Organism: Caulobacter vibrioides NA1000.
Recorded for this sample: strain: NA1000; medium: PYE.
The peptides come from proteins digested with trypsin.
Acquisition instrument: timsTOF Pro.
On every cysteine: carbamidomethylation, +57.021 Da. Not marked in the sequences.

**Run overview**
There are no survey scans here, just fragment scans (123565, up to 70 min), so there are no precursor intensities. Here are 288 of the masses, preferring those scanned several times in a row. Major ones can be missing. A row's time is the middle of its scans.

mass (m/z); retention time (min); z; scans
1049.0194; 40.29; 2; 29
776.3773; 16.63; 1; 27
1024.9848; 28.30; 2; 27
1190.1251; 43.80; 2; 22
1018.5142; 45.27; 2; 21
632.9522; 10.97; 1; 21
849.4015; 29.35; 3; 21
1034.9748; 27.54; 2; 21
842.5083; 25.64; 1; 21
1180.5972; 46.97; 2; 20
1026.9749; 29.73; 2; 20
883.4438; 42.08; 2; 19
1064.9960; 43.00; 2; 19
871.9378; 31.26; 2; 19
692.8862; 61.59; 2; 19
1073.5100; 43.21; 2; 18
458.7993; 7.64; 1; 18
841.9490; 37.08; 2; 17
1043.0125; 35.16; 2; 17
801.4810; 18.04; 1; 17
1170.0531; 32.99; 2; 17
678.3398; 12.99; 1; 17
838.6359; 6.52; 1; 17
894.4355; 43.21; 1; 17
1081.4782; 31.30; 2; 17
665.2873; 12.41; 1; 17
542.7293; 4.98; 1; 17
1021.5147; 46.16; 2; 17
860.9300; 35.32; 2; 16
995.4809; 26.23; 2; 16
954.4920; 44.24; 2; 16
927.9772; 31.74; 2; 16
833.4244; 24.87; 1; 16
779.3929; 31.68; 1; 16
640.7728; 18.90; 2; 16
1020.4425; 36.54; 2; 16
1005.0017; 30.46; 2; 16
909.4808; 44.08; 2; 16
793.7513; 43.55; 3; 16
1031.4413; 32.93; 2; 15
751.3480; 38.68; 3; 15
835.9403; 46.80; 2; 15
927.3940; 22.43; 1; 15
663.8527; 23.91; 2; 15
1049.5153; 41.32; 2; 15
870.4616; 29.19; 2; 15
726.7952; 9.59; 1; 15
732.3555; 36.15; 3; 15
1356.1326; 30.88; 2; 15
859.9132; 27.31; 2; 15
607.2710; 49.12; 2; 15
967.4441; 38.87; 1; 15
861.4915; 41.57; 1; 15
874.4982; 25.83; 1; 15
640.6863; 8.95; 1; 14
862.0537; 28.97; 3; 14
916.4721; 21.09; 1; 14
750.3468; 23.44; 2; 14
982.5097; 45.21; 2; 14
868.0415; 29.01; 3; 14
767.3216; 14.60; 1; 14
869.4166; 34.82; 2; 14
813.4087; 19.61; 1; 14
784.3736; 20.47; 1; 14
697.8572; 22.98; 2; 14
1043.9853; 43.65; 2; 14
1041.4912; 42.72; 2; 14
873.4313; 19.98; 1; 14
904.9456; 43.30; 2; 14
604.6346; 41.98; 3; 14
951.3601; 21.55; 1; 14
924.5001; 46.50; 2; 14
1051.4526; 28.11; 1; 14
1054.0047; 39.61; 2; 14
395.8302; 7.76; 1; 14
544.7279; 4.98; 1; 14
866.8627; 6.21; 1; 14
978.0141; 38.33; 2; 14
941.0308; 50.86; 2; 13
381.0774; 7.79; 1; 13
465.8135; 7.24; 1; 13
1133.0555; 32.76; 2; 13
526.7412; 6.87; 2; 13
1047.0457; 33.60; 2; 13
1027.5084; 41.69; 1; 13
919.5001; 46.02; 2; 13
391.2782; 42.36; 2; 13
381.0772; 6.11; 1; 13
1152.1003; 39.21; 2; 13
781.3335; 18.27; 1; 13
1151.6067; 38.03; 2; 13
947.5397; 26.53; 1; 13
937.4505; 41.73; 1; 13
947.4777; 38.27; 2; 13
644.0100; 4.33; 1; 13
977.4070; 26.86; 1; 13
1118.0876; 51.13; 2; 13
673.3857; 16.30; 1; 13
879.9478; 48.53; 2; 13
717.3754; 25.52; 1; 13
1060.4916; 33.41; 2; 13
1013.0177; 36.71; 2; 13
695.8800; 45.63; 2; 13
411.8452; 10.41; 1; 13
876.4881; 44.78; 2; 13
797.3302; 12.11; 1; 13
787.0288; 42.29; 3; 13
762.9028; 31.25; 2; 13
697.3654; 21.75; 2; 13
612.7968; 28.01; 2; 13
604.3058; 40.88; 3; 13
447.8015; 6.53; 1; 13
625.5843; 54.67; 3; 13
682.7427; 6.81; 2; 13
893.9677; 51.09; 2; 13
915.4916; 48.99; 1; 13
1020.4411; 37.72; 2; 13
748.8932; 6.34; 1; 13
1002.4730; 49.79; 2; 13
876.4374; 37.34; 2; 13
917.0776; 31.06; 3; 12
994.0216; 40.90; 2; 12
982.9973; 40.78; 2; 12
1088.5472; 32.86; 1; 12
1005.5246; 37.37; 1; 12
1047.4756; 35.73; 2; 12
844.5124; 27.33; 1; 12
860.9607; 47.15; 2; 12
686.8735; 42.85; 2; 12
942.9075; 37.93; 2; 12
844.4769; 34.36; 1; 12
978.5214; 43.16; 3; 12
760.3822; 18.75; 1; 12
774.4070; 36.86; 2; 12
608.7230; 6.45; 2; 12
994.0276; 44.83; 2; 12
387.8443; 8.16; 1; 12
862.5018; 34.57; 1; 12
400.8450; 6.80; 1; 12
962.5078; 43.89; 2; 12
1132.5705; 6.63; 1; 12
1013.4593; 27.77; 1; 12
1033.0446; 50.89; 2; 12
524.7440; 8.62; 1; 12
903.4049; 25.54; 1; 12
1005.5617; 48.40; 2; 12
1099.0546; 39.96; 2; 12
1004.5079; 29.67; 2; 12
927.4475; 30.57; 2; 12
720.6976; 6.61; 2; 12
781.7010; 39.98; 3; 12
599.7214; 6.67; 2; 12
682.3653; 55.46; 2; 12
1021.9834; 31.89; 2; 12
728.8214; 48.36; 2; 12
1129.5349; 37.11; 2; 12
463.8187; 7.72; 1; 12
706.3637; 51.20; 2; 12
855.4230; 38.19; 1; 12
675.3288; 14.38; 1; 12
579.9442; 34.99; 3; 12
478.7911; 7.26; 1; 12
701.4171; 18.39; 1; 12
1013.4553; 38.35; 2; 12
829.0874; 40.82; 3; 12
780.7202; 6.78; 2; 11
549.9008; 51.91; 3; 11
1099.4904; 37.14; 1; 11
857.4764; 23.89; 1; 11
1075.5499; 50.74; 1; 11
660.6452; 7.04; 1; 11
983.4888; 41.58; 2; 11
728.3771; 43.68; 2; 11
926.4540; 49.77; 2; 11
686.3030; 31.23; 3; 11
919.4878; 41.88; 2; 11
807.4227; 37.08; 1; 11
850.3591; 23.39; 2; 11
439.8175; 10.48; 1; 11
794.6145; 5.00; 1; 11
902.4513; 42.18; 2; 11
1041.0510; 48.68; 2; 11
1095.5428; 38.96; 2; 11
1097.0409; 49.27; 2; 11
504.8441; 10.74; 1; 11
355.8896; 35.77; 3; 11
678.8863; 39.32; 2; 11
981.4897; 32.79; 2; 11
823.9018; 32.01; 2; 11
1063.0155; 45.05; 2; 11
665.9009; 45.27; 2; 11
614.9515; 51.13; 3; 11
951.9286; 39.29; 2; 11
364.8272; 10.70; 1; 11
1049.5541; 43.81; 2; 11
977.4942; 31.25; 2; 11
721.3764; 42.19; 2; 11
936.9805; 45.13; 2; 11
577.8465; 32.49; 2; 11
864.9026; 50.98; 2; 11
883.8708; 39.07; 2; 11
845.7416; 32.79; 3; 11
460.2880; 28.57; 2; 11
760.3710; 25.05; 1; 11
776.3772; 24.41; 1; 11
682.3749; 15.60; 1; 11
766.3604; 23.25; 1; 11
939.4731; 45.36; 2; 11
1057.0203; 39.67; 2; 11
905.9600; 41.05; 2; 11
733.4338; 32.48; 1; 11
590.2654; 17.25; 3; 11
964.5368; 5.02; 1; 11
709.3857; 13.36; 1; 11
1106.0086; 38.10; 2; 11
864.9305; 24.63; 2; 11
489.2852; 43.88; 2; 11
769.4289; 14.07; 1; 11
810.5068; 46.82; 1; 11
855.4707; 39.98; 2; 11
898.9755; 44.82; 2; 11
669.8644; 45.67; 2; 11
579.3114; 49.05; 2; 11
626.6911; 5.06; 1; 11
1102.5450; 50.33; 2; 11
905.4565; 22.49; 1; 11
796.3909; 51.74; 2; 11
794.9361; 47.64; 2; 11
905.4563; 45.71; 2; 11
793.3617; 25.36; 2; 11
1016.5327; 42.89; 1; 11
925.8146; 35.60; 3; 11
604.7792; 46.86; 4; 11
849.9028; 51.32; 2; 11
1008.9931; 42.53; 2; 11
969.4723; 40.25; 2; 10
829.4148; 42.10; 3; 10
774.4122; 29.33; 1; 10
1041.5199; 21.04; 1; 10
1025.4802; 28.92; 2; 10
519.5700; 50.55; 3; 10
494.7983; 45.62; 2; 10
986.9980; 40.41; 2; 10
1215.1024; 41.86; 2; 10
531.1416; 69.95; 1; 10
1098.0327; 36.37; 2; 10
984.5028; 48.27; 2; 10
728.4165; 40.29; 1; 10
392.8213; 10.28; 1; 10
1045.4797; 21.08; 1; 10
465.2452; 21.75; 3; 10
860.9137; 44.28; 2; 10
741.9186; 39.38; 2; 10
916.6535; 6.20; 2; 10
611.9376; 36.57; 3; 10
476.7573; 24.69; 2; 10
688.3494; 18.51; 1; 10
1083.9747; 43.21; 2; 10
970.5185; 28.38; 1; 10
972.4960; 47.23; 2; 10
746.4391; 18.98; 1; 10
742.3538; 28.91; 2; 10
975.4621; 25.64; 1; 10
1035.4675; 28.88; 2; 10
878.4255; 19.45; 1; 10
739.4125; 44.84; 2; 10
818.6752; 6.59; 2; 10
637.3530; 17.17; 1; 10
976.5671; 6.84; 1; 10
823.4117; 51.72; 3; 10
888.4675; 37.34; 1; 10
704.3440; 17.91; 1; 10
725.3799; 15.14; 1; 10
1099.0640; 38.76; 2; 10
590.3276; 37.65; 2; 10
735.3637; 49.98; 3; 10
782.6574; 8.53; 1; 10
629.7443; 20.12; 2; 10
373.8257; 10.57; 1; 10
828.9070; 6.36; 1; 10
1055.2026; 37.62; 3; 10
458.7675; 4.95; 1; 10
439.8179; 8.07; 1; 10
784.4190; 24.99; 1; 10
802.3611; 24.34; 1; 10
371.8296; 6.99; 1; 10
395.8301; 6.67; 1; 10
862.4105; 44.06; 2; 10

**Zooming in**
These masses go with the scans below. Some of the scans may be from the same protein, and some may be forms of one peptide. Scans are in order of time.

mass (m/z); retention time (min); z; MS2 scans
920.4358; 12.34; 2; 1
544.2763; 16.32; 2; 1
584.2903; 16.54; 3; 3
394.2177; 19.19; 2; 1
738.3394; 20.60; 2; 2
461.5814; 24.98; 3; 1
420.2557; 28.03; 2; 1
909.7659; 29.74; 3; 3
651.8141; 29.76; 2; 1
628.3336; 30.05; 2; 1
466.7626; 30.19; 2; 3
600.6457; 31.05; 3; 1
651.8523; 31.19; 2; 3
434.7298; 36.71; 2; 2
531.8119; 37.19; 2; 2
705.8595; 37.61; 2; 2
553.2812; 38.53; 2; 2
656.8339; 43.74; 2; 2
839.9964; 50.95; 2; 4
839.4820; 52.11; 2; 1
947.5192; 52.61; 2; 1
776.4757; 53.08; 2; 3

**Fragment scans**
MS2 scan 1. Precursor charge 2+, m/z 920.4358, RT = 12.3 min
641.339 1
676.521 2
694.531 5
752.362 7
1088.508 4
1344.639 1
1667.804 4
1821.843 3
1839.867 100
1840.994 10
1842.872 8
Ions assigned: 1088.508: y12, 1344.639: y14, 1667.804: y17, 752.362: b7, 1839.867: p
First choice: ATHSVQQPGGQGTSSGGQR (tentative, 60%); alternatively something else (tentative, 40%)
Source protein: 2-dehydro-3-deoxyphosphooctonate aldolase (kdsA, B8H5A9), if the peptide is right

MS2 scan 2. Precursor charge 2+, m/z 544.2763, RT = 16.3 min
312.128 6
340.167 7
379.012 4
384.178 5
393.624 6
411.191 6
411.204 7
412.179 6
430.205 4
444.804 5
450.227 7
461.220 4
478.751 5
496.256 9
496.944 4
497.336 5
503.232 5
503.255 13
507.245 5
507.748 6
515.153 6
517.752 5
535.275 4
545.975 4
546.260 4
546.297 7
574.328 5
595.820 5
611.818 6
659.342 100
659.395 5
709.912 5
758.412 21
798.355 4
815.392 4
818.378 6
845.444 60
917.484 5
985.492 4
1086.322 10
Ions assigned: 503.255: y4, 659.342: y6, 758.412: y7, 845.444: y8, 450.227: y9-NH3^2+, 478.751: y10-NH3^2+, 312.128: b4-H2O, 411.204: b5-H2O, 412.179: b5-NH3, 535.275: p-H2O^2+
First choice: NGASVGVQAER (good, 90%)
Source protein: Uncharacterized protein (CCNA_03773, A0A0H3CFW6)

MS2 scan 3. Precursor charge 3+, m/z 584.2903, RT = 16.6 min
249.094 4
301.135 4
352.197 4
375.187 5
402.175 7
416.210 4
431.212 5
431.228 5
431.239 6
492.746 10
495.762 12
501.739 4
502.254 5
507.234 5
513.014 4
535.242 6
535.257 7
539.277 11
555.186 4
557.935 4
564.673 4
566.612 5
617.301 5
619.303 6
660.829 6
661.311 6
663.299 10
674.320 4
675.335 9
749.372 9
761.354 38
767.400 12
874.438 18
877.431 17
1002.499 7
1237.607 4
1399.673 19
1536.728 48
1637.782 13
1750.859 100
Ions assigned: 431.239: y3, 617.301: y5, 674.320: y6, 761.354: y7, 874.438: y8, 1002.499: y9, 1399.673: y12, 1536.728: y13, 1637.782: y14, 352.197: b3, 749.372: b6, 375.187: b6^2+, 877.431: b7, 495.762: b8^2+, 539.277: b9^2+, 660.829: b12^2+, 492.746: y9-H2O^2+, 1750.859: p, 402.175: int. THY, 535.242: int. HYPH
First choice: LTHYPHQLSGGEQQR (firm, 99%)
Source protein: ABC transporter ATP-binding protein (CCNA_01835, A0A0H3CAF2)

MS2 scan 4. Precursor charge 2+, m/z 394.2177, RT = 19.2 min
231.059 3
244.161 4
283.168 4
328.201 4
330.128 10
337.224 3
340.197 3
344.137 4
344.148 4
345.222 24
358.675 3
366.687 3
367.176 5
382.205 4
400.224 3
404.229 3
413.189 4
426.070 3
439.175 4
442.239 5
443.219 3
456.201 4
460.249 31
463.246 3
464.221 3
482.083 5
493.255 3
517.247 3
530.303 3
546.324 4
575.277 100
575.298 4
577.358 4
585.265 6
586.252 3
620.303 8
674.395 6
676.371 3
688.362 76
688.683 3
Ions assigned: 345.222: y3, 460.249: y4, 575.277: y5, 688.362: y6, 443.219: b4, 328.201: y3-NH3, 442.239: y4-H2O, 231.059: int. DD, 330.128: int. DDV
First choice: VLDDVAR (firm, 98%)
Source protein: Outer membrane protein (CCNA_00201, A0A0H3C5D4)

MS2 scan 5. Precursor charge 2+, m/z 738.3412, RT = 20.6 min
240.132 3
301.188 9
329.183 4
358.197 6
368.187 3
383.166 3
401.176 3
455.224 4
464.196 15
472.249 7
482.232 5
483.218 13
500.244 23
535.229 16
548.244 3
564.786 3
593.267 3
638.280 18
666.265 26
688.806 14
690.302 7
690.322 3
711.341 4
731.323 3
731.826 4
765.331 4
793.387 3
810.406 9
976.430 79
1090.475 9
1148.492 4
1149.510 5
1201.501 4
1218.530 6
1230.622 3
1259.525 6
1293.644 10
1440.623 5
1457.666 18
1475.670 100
Ions assigned: 464.196: y3, 535.229: y4, 666.265: y5, 765.331: y6, 976.430: y8, 1090.475: y9, 1218.530: y11, 638.280: y12^2+, 688.806: y13^2+, 329.183: b4, 500.244: b6, 711.341: b8, 810.406: b9, 1201.501: y11-NH3, 240.132: b3-H2O, 368.187: b5-H2O, 482.232: b6-H2O, 483.218: b6-NH3, 793.387: b9-NH3, 301.188: a4, 472.249: a6, 1475.670: p, 383.166: int. GNPN
First choice: VTGAGNPNVMACER (firm, 99%)
Source protein: 2-dehydro-3-deoxyphosphooctonate aldolase (kdsA, B8H5A9)

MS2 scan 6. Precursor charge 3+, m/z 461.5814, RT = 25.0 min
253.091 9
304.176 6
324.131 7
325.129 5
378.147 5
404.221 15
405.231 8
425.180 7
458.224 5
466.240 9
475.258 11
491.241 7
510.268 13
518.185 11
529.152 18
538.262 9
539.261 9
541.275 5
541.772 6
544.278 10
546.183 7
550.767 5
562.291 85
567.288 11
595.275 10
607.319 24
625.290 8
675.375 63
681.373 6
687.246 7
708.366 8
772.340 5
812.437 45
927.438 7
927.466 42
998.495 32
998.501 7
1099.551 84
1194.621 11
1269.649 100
Ions assigned: 404.221: y4, 475.258: y5, 562.291: y6, 675.375: y7, 812.437: y8, 927.466: y9, 998.501: y10, 1099.551: y11, 1269.649: y13, 708.366: b7, 544.278: y6-H2O, 491.241: y10-NH3^2+, 541.275: y11-H2O^2+, 541.772: y11-NH3^2+, 1194.621: y12-H2O, 253.091: int. DH, 324.131: int. ADH, 425.180: int. TADH
First choice: LGITADHLSATAGR (firm, 99%)
Source protein: UPF0301 protein CCNA_03506 (CCNA_03506, B8H5C6)

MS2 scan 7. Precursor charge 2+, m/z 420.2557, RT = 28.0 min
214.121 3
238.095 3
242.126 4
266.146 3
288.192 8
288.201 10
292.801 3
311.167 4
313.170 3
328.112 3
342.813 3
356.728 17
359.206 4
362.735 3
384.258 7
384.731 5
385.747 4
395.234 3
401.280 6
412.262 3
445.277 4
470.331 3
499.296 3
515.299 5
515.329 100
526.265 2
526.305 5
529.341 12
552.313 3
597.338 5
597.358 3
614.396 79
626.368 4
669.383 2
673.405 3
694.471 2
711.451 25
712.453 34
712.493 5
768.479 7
Ions assigned: 288.201: y2, 401.280: y3, 515.329: y4, 614.396: y5, 711.451: y6, 768.479: y7, 552.313: b6, 384.258: y3-NH3
First choice: AGPVNILR (firm, 99%)
Source protein: ABC transporter ATP-binding protein (CCNA_01835, A0A0H3CAF2)

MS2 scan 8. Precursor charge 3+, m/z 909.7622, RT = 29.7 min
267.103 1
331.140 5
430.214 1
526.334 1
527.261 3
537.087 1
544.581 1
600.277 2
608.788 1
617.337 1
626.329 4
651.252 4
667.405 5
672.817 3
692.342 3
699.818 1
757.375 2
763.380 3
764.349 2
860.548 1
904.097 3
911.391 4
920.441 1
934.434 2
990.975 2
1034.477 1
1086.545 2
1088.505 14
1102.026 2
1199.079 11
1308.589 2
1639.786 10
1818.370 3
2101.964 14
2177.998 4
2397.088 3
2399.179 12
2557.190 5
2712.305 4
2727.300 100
Ions assigned: 692.342: y7, 934.434: y10, 1088.505: y12, 608.788: y13^2+, 672.817: y14^2+, 920.441: y19^2+, 2101.964: y21, 1199.079: y24^2+, 2557.190: y25, 331.140: b3, 527.261: b5, 626.329: b6, 1639.786: b15, 600.277: y13-NH3^2+, 904.097: p-NH3^3+, 2727.300: p
First choice: IGCPVVFDATHSVQQPGGQGTSSGGQR (good, 90%)
Source protein: 2-dehydro-3-deoxyphosphooctonate aldolase (kdsA, B8H5A9)

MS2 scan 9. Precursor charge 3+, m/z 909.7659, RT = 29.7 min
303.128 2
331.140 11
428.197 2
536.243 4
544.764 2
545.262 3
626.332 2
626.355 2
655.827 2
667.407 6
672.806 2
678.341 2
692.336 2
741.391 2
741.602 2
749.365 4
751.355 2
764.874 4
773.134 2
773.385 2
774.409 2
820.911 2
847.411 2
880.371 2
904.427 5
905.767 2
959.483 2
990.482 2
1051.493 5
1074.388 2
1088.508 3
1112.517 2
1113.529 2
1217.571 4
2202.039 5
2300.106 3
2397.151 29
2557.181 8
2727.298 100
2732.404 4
The same precursor as scan 8 and at about the same time. The peaks in common include scan 8's b3, b6, y7, y12, y14^2+ and y25.
Ions assigned: 692.336: y7, 749.365: y8, 1088.508: y12, 544.764: y12^2+, 672.806: y14^2+, 1051.493: y21^2+, 2300.106: y23, 2397.151: y24, 2557.181: y25, 331.140: b3, 428.197: b4, 626.332: b6, 959.483: b9, 1112.517: b22^2+, 536.243: y12-NH3^2+, 2727.298: p, 545.262: y12^2+ M+1
First choice: IGCPVVFDATHSVQQPGGQGTSSGGQR (good, 90%)
Source protein: 2-dehydro-3-deoxyphosphooctonate aldolase (kdsA, B8H5A9)

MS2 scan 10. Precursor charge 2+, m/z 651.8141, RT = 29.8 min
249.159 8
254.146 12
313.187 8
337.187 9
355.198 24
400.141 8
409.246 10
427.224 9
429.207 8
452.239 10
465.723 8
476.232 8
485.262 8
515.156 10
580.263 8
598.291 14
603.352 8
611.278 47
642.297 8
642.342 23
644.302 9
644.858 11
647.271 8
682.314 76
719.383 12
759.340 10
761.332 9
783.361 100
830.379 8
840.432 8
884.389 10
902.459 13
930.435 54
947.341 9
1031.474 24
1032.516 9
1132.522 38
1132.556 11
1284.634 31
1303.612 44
Ions assigned: 611.278: y5, 682.314: y6, 783.361: y7, 930.435: y8, 465.723: y8^2+, 1031.474: y9, 1132.522: y10, 254.146: b3-H2O, 355.198: b4-H2O
First choice: AVTTFTASDFSR (firm, 99%)
Source protein: Aminotransferase domain protein (CCNA_02496, A0A0H3CAN4)

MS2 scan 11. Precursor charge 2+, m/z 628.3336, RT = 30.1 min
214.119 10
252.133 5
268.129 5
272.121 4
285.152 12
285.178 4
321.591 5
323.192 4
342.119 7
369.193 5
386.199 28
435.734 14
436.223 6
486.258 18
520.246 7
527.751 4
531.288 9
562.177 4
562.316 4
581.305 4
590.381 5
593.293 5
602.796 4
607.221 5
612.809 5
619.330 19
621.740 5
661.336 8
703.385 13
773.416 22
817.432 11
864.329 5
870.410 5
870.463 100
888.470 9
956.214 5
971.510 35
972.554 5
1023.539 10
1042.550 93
Ions assigned: 531.288: y5, 773.416: y7, 870.463: y8, 435.734: y8^2+, 971.510: y9, 486.258: y9^2+, 1042.550: y10, 214.119: b2, 285.152: b3, 386.199: b4, 562.316: y11-H2O^2+, 268.129: b3-NH3, 619.330: p-H2O^2+
First choice: NVATPLEIDGAR (good, 90%)
Source protein: ABC transporter ATP-binding protein (CCNA_01835, A0A0H3CAF2)

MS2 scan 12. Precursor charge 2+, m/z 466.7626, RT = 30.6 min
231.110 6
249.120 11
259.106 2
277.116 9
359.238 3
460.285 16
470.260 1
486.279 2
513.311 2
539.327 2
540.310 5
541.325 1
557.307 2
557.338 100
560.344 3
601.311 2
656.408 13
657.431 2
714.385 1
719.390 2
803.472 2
Ions assigned: 359.238: y3, 460.285: y4, 557.338: y5, 656.408: y6, 803.472: y7, 277.116: b2, 539.327: y5-H2O, 540.310: y5-NH3, 259.106: b2-H2O, 249.120: a2
First choice: EFVPTLAR (firm, 99%)
Source protein: 2-dehydro-3-deoxyphosphooctonate aldolase (kdsA, B8H5A9)

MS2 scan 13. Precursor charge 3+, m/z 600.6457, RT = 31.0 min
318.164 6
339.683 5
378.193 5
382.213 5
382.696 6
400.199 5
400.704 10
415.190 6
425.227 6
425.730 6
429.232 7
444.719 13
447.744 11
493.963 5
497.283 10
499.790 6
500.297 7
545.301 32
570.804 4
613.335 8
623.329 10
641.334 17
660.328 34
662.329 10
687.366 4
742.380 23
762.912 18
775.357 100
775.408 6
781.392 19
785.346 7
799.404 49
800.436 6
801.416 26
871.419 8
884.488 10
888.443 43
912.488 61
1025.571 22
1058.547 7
Ions assigned: 545.301: y4, 660.328: y5, 775.357: y6, 888.443: y7, 444.719: y7^2+, 1058.547: y9, 497.283: b5, 641.334: b7, 742.380: b8, 799.404: b9, 912.488: b10, 1025.571: b11, 570.804: b12^2+, 762.912: b15^2+, 415.190: y3-NH3, 871.419: y7-NH3, 623.329: b7-H2O, 781.392: b9-H2O, 447.744: b10-H2O^2+, 884.488: a10
First choice: RPGSVGSTGLIDDLRQE (firm, 99%)
Source protein: Uncharacterized protein (CCNA_03773, A0A0H3CFW6)

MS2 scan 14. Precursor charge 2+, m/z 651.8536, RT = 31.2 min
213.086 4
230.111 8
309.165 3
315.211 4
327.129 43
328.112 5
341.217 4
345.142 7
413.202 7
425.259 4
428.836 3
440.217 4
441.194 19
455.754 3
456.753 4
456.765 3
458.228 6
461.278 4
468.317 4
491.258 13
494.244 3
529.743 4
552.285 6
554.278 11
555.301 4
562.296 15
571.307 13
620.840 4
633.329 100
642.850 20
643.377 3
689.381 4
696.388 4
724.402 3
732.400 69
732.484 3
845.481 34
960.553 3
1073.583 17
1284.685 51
Ions assigned: 491.258: y5, 562.296: y6, 633.329: y7, 732.400: y8, 845.481: y9, 1073.583: y11, 230.111: b2, 345.142: b3, 458.228: b4, 571.307: b5, 213.086: b2-NH3, 327.129: b3-H2O, 328.112: b3-NH3, 440.217: b4-H2O, 441.194: b4-NH3, 554.278: b5-NH3, 642.850: p-H2O^2+
First choice: QTDLLVAAASTGR (firm, 99%)
Source protein: 2-dehydro-3-deoxyphosphooctonate aldolase (kdsA, B8H5A9)

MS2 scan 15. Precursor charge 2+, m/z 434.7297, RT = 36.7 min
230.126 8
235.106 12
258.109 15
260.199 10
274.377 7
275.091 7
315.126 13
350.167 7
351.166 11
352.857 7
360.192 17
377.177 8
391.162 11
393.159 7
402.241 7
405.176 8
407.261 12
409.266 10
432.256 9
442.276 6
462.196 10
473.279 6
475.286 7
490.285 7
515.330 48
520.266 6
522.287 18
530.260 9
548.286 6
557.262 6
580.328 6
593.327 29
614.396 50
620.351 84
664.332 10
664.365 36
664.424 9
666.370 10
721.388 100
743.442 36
Ions assigned: 260.199: y2, 407.261: y3, 522.287: y4, 593.327: y5, 664.365: y6, 721.388: y7, 462.196: b5, 258.109: int. AAD, 315.126: int. GAAD, 405.176: int. AADF
First choice: FGAADFLK (firm, 99%)
Source protein: Biotin synthesis protein bioC (bioC, A0A0H3C6I4)

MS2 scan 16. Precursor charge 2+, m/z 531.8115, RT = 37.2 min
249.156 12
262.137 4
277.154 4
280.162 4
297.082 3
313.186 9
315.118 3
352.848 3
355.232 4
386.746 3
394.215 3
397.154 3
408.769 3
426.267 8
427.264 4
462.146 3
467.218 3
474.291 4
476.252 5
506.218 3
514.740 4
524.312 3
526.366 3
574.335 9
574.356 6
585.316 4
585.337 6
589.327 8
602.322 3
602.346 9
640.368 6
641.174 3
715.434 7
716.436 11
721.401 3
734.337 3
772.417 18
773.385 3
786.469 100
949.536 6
Ions assigned: 262.137: y2, 474.291: y4, 602.346: y5, 715.434: y6, 786.469: y7, 949.536: y8, 277.154: b2, 589.327: b5, 585.316: y5-NH3, 249.156: a2, 313.186: int. ALQ, 355.232: int. LQI, 426.267: int. ALQI, 476.252: int. YALQ
First choice: LYALQIVDK (firm, 99%)
Source protein: Uncharacterized protein (CCNA_03773, A0A0H3CFW6)

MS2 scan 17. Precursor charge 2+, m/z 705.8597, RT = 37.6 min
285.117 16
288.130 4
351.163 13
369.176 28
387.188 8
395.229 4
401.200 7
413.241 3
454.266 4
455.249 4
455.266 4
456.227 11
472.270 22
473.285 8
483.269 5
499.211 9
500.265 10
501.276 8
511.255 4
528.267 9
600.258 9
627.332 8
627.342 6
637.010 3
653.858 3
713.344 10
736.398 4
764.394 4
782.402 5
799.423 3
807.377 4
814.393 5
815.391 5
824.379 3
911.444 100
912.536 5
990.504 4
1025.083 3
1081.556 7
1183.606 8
Ions assigned: 285.117: y2, 499.211: y4, 600.258: y5, 713.344: y6, 814.393: y7, 911.444: y8, 456.227: y8^2+, 1081.556: y10, 387.188: b4, 500.265: b5, 369.176: b4-H2O, 413.241: int. PTLT, 528.267: int. PTLTD, 627.332: int. PTLTDV, 815.391: y7 M+1
First choice: EVTGLPTLTDVHE (firm, 99%)
Source protein: 2-dehydro-3-deoxyphosphooctonate aldolase (kdsA, B8H5A9)

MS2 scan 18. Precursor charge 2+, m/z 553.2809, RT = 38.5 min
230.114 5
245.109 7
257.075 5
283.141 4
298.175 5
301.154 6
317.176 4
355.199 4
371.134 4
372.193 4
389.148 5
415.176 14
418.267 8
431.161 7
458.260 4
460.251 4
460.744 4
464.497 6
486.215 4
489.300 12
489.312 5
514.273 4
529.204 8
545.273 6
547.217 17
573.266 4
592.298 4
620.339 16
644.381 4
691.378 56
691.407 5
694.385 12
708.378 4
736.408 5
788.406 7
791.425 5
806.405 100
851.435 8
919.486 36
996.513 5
Ions assigned: 418.267: y4, 489.300: y5, 620.339: y6, 691.378: y7, 806.405: y8, 919.486: y9, 460.251: y9^2+, 415.176: b4, 486.215: b5, 230.114: int. ASA, 389.148: int. DAMA
First choice: DALDAMASAIK (firm, 99%)
Source protein: UPF0301 protein CCNA_03506 (CCNA_03506, B8H5C6)

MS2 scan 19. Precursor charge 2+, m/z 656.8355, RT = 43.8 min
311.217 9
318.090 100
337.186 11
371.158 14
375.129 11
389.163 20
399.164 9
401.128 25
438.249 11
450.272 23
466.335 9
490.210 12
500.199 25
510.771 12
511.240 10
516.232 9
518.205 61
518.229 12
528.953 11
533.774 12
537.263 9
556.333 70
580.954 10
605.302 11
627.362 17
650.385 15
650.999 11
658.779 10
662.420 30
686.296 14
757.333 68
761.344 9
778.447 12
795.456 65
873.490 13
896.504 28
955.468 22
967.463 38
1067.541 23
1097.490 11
Ions assigned: 556.333: y5, 627.362: y6, 795.456: y8, 896.504: y9, 318.090: b3, 518.205: b5, 686.296: b7, 757.333: b8, 967.463: b10, 500.199: b5-H2O, 490.210: a5, 337.186: int. PAAP
First choice: SDDVTPAAPLVLD (firm, 99%)
Source protein: ABC transporter ATP-binding protein (CCNA_01835, A0A0H3CAF2)

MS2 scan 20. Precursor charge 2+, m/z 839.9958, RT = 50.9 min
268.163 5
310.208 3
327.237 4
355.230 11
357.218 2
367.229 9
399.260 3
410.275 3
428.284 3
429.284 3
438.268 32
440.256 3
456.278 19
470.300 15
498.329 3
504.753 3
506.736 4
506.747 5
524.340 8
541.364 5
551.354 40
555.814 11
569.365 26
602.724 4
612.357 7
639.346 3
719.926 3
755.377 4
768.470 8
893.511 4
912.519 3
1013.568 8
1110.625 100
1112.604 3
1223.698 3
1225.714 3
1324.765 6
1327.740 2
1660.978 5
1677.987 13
Ions assigned: 768.470: y7, 1013.568: y10, 1110.625: y11, 555.814: y11^2+, 1223.698: y12, 612.357: y12^2+, 1324.765: y13, 355.230: b4, 456.278: b5, 569.365: b6, 438.268: b5-H2O, 551.354: b6-H2O, 893.511: b10-H2O, 327.237: a4, 428.284: a5, 399.260: int. ALTL
First choice: AVALTLPSSAGPVNILR (good, 90%)
Source protein: ABC transporter ATP-binding protein (CCNA_01835, A0A0H3CAF2)

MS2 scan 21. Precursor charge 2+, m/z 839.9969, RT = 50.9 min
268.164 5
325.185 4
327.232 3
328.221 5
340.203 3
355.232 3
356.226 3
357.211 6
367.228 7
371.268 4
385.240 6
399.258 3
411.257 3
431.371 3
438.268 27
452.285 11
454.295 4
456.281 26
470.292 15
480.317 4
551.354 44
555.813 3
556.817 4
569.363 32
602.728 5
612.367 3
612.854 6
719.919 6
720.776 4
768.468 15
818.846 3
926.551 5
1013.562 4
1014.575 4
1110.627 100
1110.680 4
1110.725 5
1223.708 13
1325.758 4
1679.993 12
The same precursor as scan 20 and at about the same time. The peaks in common include that scan's b5, b6, y7, y10, y11, y11^2+, y12 and y12^2+.
Ions assigned: 768.468: y7, 926.551: y9, 1013.562: y10, 1110.627: y11, 555.813: y11^2+, 1223.708: y12, 612.367: y12^2+, 355.232: b4, 456.281: b5, 569.363: b6, 438.268: b5-H2O, 551.354: b6-H2O, 325.185: int. AGPV, 328.221: int. LTL, 385.240: int. VALT, 399.258: int. ALTL
First choice: AVALTLPSSAGPVNILR (good, 90%)
Source protein: ABC transporter ATP-binding protein (CCNA_01835, A0A0H3CAF2)

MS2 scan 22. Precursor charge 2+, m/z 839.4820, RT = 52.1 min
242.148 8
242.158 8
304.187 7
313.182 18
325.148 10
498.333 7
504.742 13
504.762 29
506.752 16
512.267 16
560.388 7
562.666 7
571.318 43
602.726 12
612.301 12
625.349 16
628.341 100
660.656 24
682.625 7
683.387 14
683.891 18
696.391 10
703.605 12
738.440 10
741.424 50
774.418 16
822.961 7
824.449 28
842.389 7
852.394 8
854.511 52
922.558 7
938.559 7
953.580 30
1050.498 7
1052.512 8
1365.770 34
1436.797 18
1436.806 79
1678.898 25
Ions assigned: 571.318: y5, 628.341: y6, 741.424: y7, 854.511: y8, 953.580: y9, 1365.770: y13, 683.387: y13^2+, 1436.806: y14, 242.148: b2, 313.182: b3, 612.301: b6, 824.449: b8, 774.418: y15-NH3^2+, 512.267: int. PSDLV, 683.891: y13^2+ M+1
First choice: IQAPSDLVLLGGPLER (firm, 99%)
Source protein: UPF0301 protein CCNA_03506 (CCNA_03506, B8H5C6)

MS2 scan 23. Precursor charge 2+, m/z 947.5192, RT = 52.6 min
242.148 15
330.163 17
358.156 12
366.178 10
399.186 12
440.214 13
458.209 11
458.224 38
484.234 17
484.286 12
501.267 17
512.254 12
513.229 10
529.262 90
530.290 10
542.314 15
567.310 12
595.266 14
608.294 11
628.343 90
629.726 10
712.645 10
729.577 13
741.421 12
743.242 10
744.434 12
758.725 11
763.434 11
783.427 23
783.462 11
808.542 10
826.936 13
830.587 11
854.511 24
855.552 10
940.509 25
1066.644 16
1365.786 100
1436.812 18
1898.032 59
Compared with scan 22, this peptide measures about 216.07 Da heavier. The peaks in common include that scan's y6, y7, y8, y13 and y14. Shifted by that mass: that scan's b2 to 458.224 (b4 here), b3 to 529.262 (b5 here).
Ions assigned: 628.343: y6, 741.421: y7, 854.511: y8, 1066.644: y10, 1365.786: y13, 1436.812: y14, 330.163: b3, 458.224: b4, 529.262: b5, 440.214: b4-H2O, 608.294: b6-H2O, 501.267: a5, 242.148: int. IQ
First choice: SEIQAPSDLVLLGGPLER (good, 90%)
Source protein: UPF0301 protein CCNA_03506 (CCNA_03506, B8H5C6)

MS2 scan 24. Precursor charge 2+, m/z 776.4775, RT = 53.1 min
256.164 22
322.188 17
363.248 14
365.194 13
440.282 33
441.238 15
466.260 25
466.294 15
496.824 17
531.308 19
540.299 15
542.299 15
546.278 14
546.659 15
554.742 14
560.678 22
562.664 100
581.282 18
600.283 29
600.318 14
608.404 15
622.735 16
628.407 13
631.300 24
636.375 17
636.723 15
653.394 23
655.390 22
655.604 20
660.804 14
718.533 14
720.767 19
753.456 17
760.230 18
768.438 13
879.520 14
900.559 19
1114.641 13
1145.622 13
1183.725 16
Ions assigned: 628.407: y6, 1183.725: y12, 256.164: b3, 440.282: b5, 653.394: b7, 636.375: b7-NH3
First choice: LAALANVGTLVAPLTK (good, 90%)
Source protein: Aminotransferase domain protein (CCNA_02496, A0A0H3CAN4)

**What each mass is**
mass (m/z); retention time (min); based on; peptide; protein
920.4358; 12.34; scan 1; ATHSVQQPGGQGTSSGGQR (uncertain); kdsA, if the peptide is right
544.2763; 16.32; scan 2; NGASVGVQAER; Uncharacterized protein (A0A0H3CFW6)
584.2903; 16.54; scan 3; LTHYPHQLSGGEQQR; ABC transporter ATP-binding protein (A0A0H3CAF2)
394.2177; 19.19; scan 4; VLDDVAR; Outer membrane protein (A0A0H3C5D4)
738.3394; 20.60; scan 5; VTGAGNPNVMACER; kdsA
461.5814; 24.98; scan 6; LGITADHLSATAGR; CCNA_03506
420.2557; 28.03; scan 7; AGPVNILR; ABC transporter ATP-binding protein (A0A0H3CAF2)
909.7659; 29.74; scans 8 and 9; IGCPVVFDATHSVQQPGGQGTSSGGQR; kdsA
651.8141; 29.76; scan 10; AVTTFTASDFSR; Aminotransferase domain protein (A0A0H3CAN4)
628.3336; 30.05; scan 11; NVATPLEIDGAR; ABC transporter ATP-binding protein (A0A0H3CAF2)
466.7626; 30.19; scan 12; EFVPTLAR; kdsA
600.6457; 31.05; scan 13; RPGSVGSTGLIDDLRQE; Uncharacterized protein (A0A0H3CFW6)
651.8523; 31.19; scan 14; QTDLLVAAASTGR; kdsA
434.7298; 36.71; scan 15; FGAADFLK; bioC
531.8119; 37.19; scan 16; LYALQIVDK; Uncharacterized protein (A0A0H3CFW6)
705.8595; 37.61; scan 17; EVTGLPTLTDVHE; kdsA
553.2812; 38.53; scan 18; DALDAMASAIK; CCNA_03506
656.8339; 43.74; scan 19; SDDVTPAAPLVLD; ABC transporter ATP-binding protein (A0A0H3CAF2)
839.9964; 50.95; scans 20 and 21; AVALTLPSSAGPVNILR; ABC transporter ATP-binding protein (A0A0H3CAF2)
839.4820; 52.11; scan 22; IQAPSDLVLLGGPLER; CCNA_03506
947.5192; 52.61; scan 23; SEIQAPSDLVLLGGPLER; CCNA_03506
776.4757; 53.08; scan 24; LAALANVGTLVAPLTK; Aminotransferase domain protein (A0A0H3CAN4)

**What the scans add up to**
- Scans 2, 13 and 16: 3 peptides of Uncharacterized protein (CCNA_03773, A0A0H3CFW6). These scans cover residues 217-225, 241-257 and 292-302 of its 391 residues.
- Scans 3, 7, 11, 19, 20 and 21: 5 peptides of ABC transporter ATP-binding protein (CCNA_01835, A0A0H3CAF2). These scans cover residues 2-31, 112-123 and 142-156 of its 228 residues.
- Scans 5, 8, 9, 12, 14 and 17: 5 peptides of 2-dehydro-3-deoxyphosphooctonate aldolase (kdsA, B8H5A9). These scans cover residues 98-110, 133-145, 167-180 and 202-236 of its 287 residues. Scan 1 may belong here too.
- Scans 6, 18, 22 and 23: 4 peptides of UPF0301 protein CCNA_03506 (CCNA_03506, B8H5C6). These scans cover residues 69-86, 117-127 and 181-194 of its 195 residues.
- Scans 10 and 24: 2 peptides of Aminotransferase domain protein (CCNA_02496, A0A0H3CAN4). These scans cover residues 160-175 and 413-424 of its 524 residues.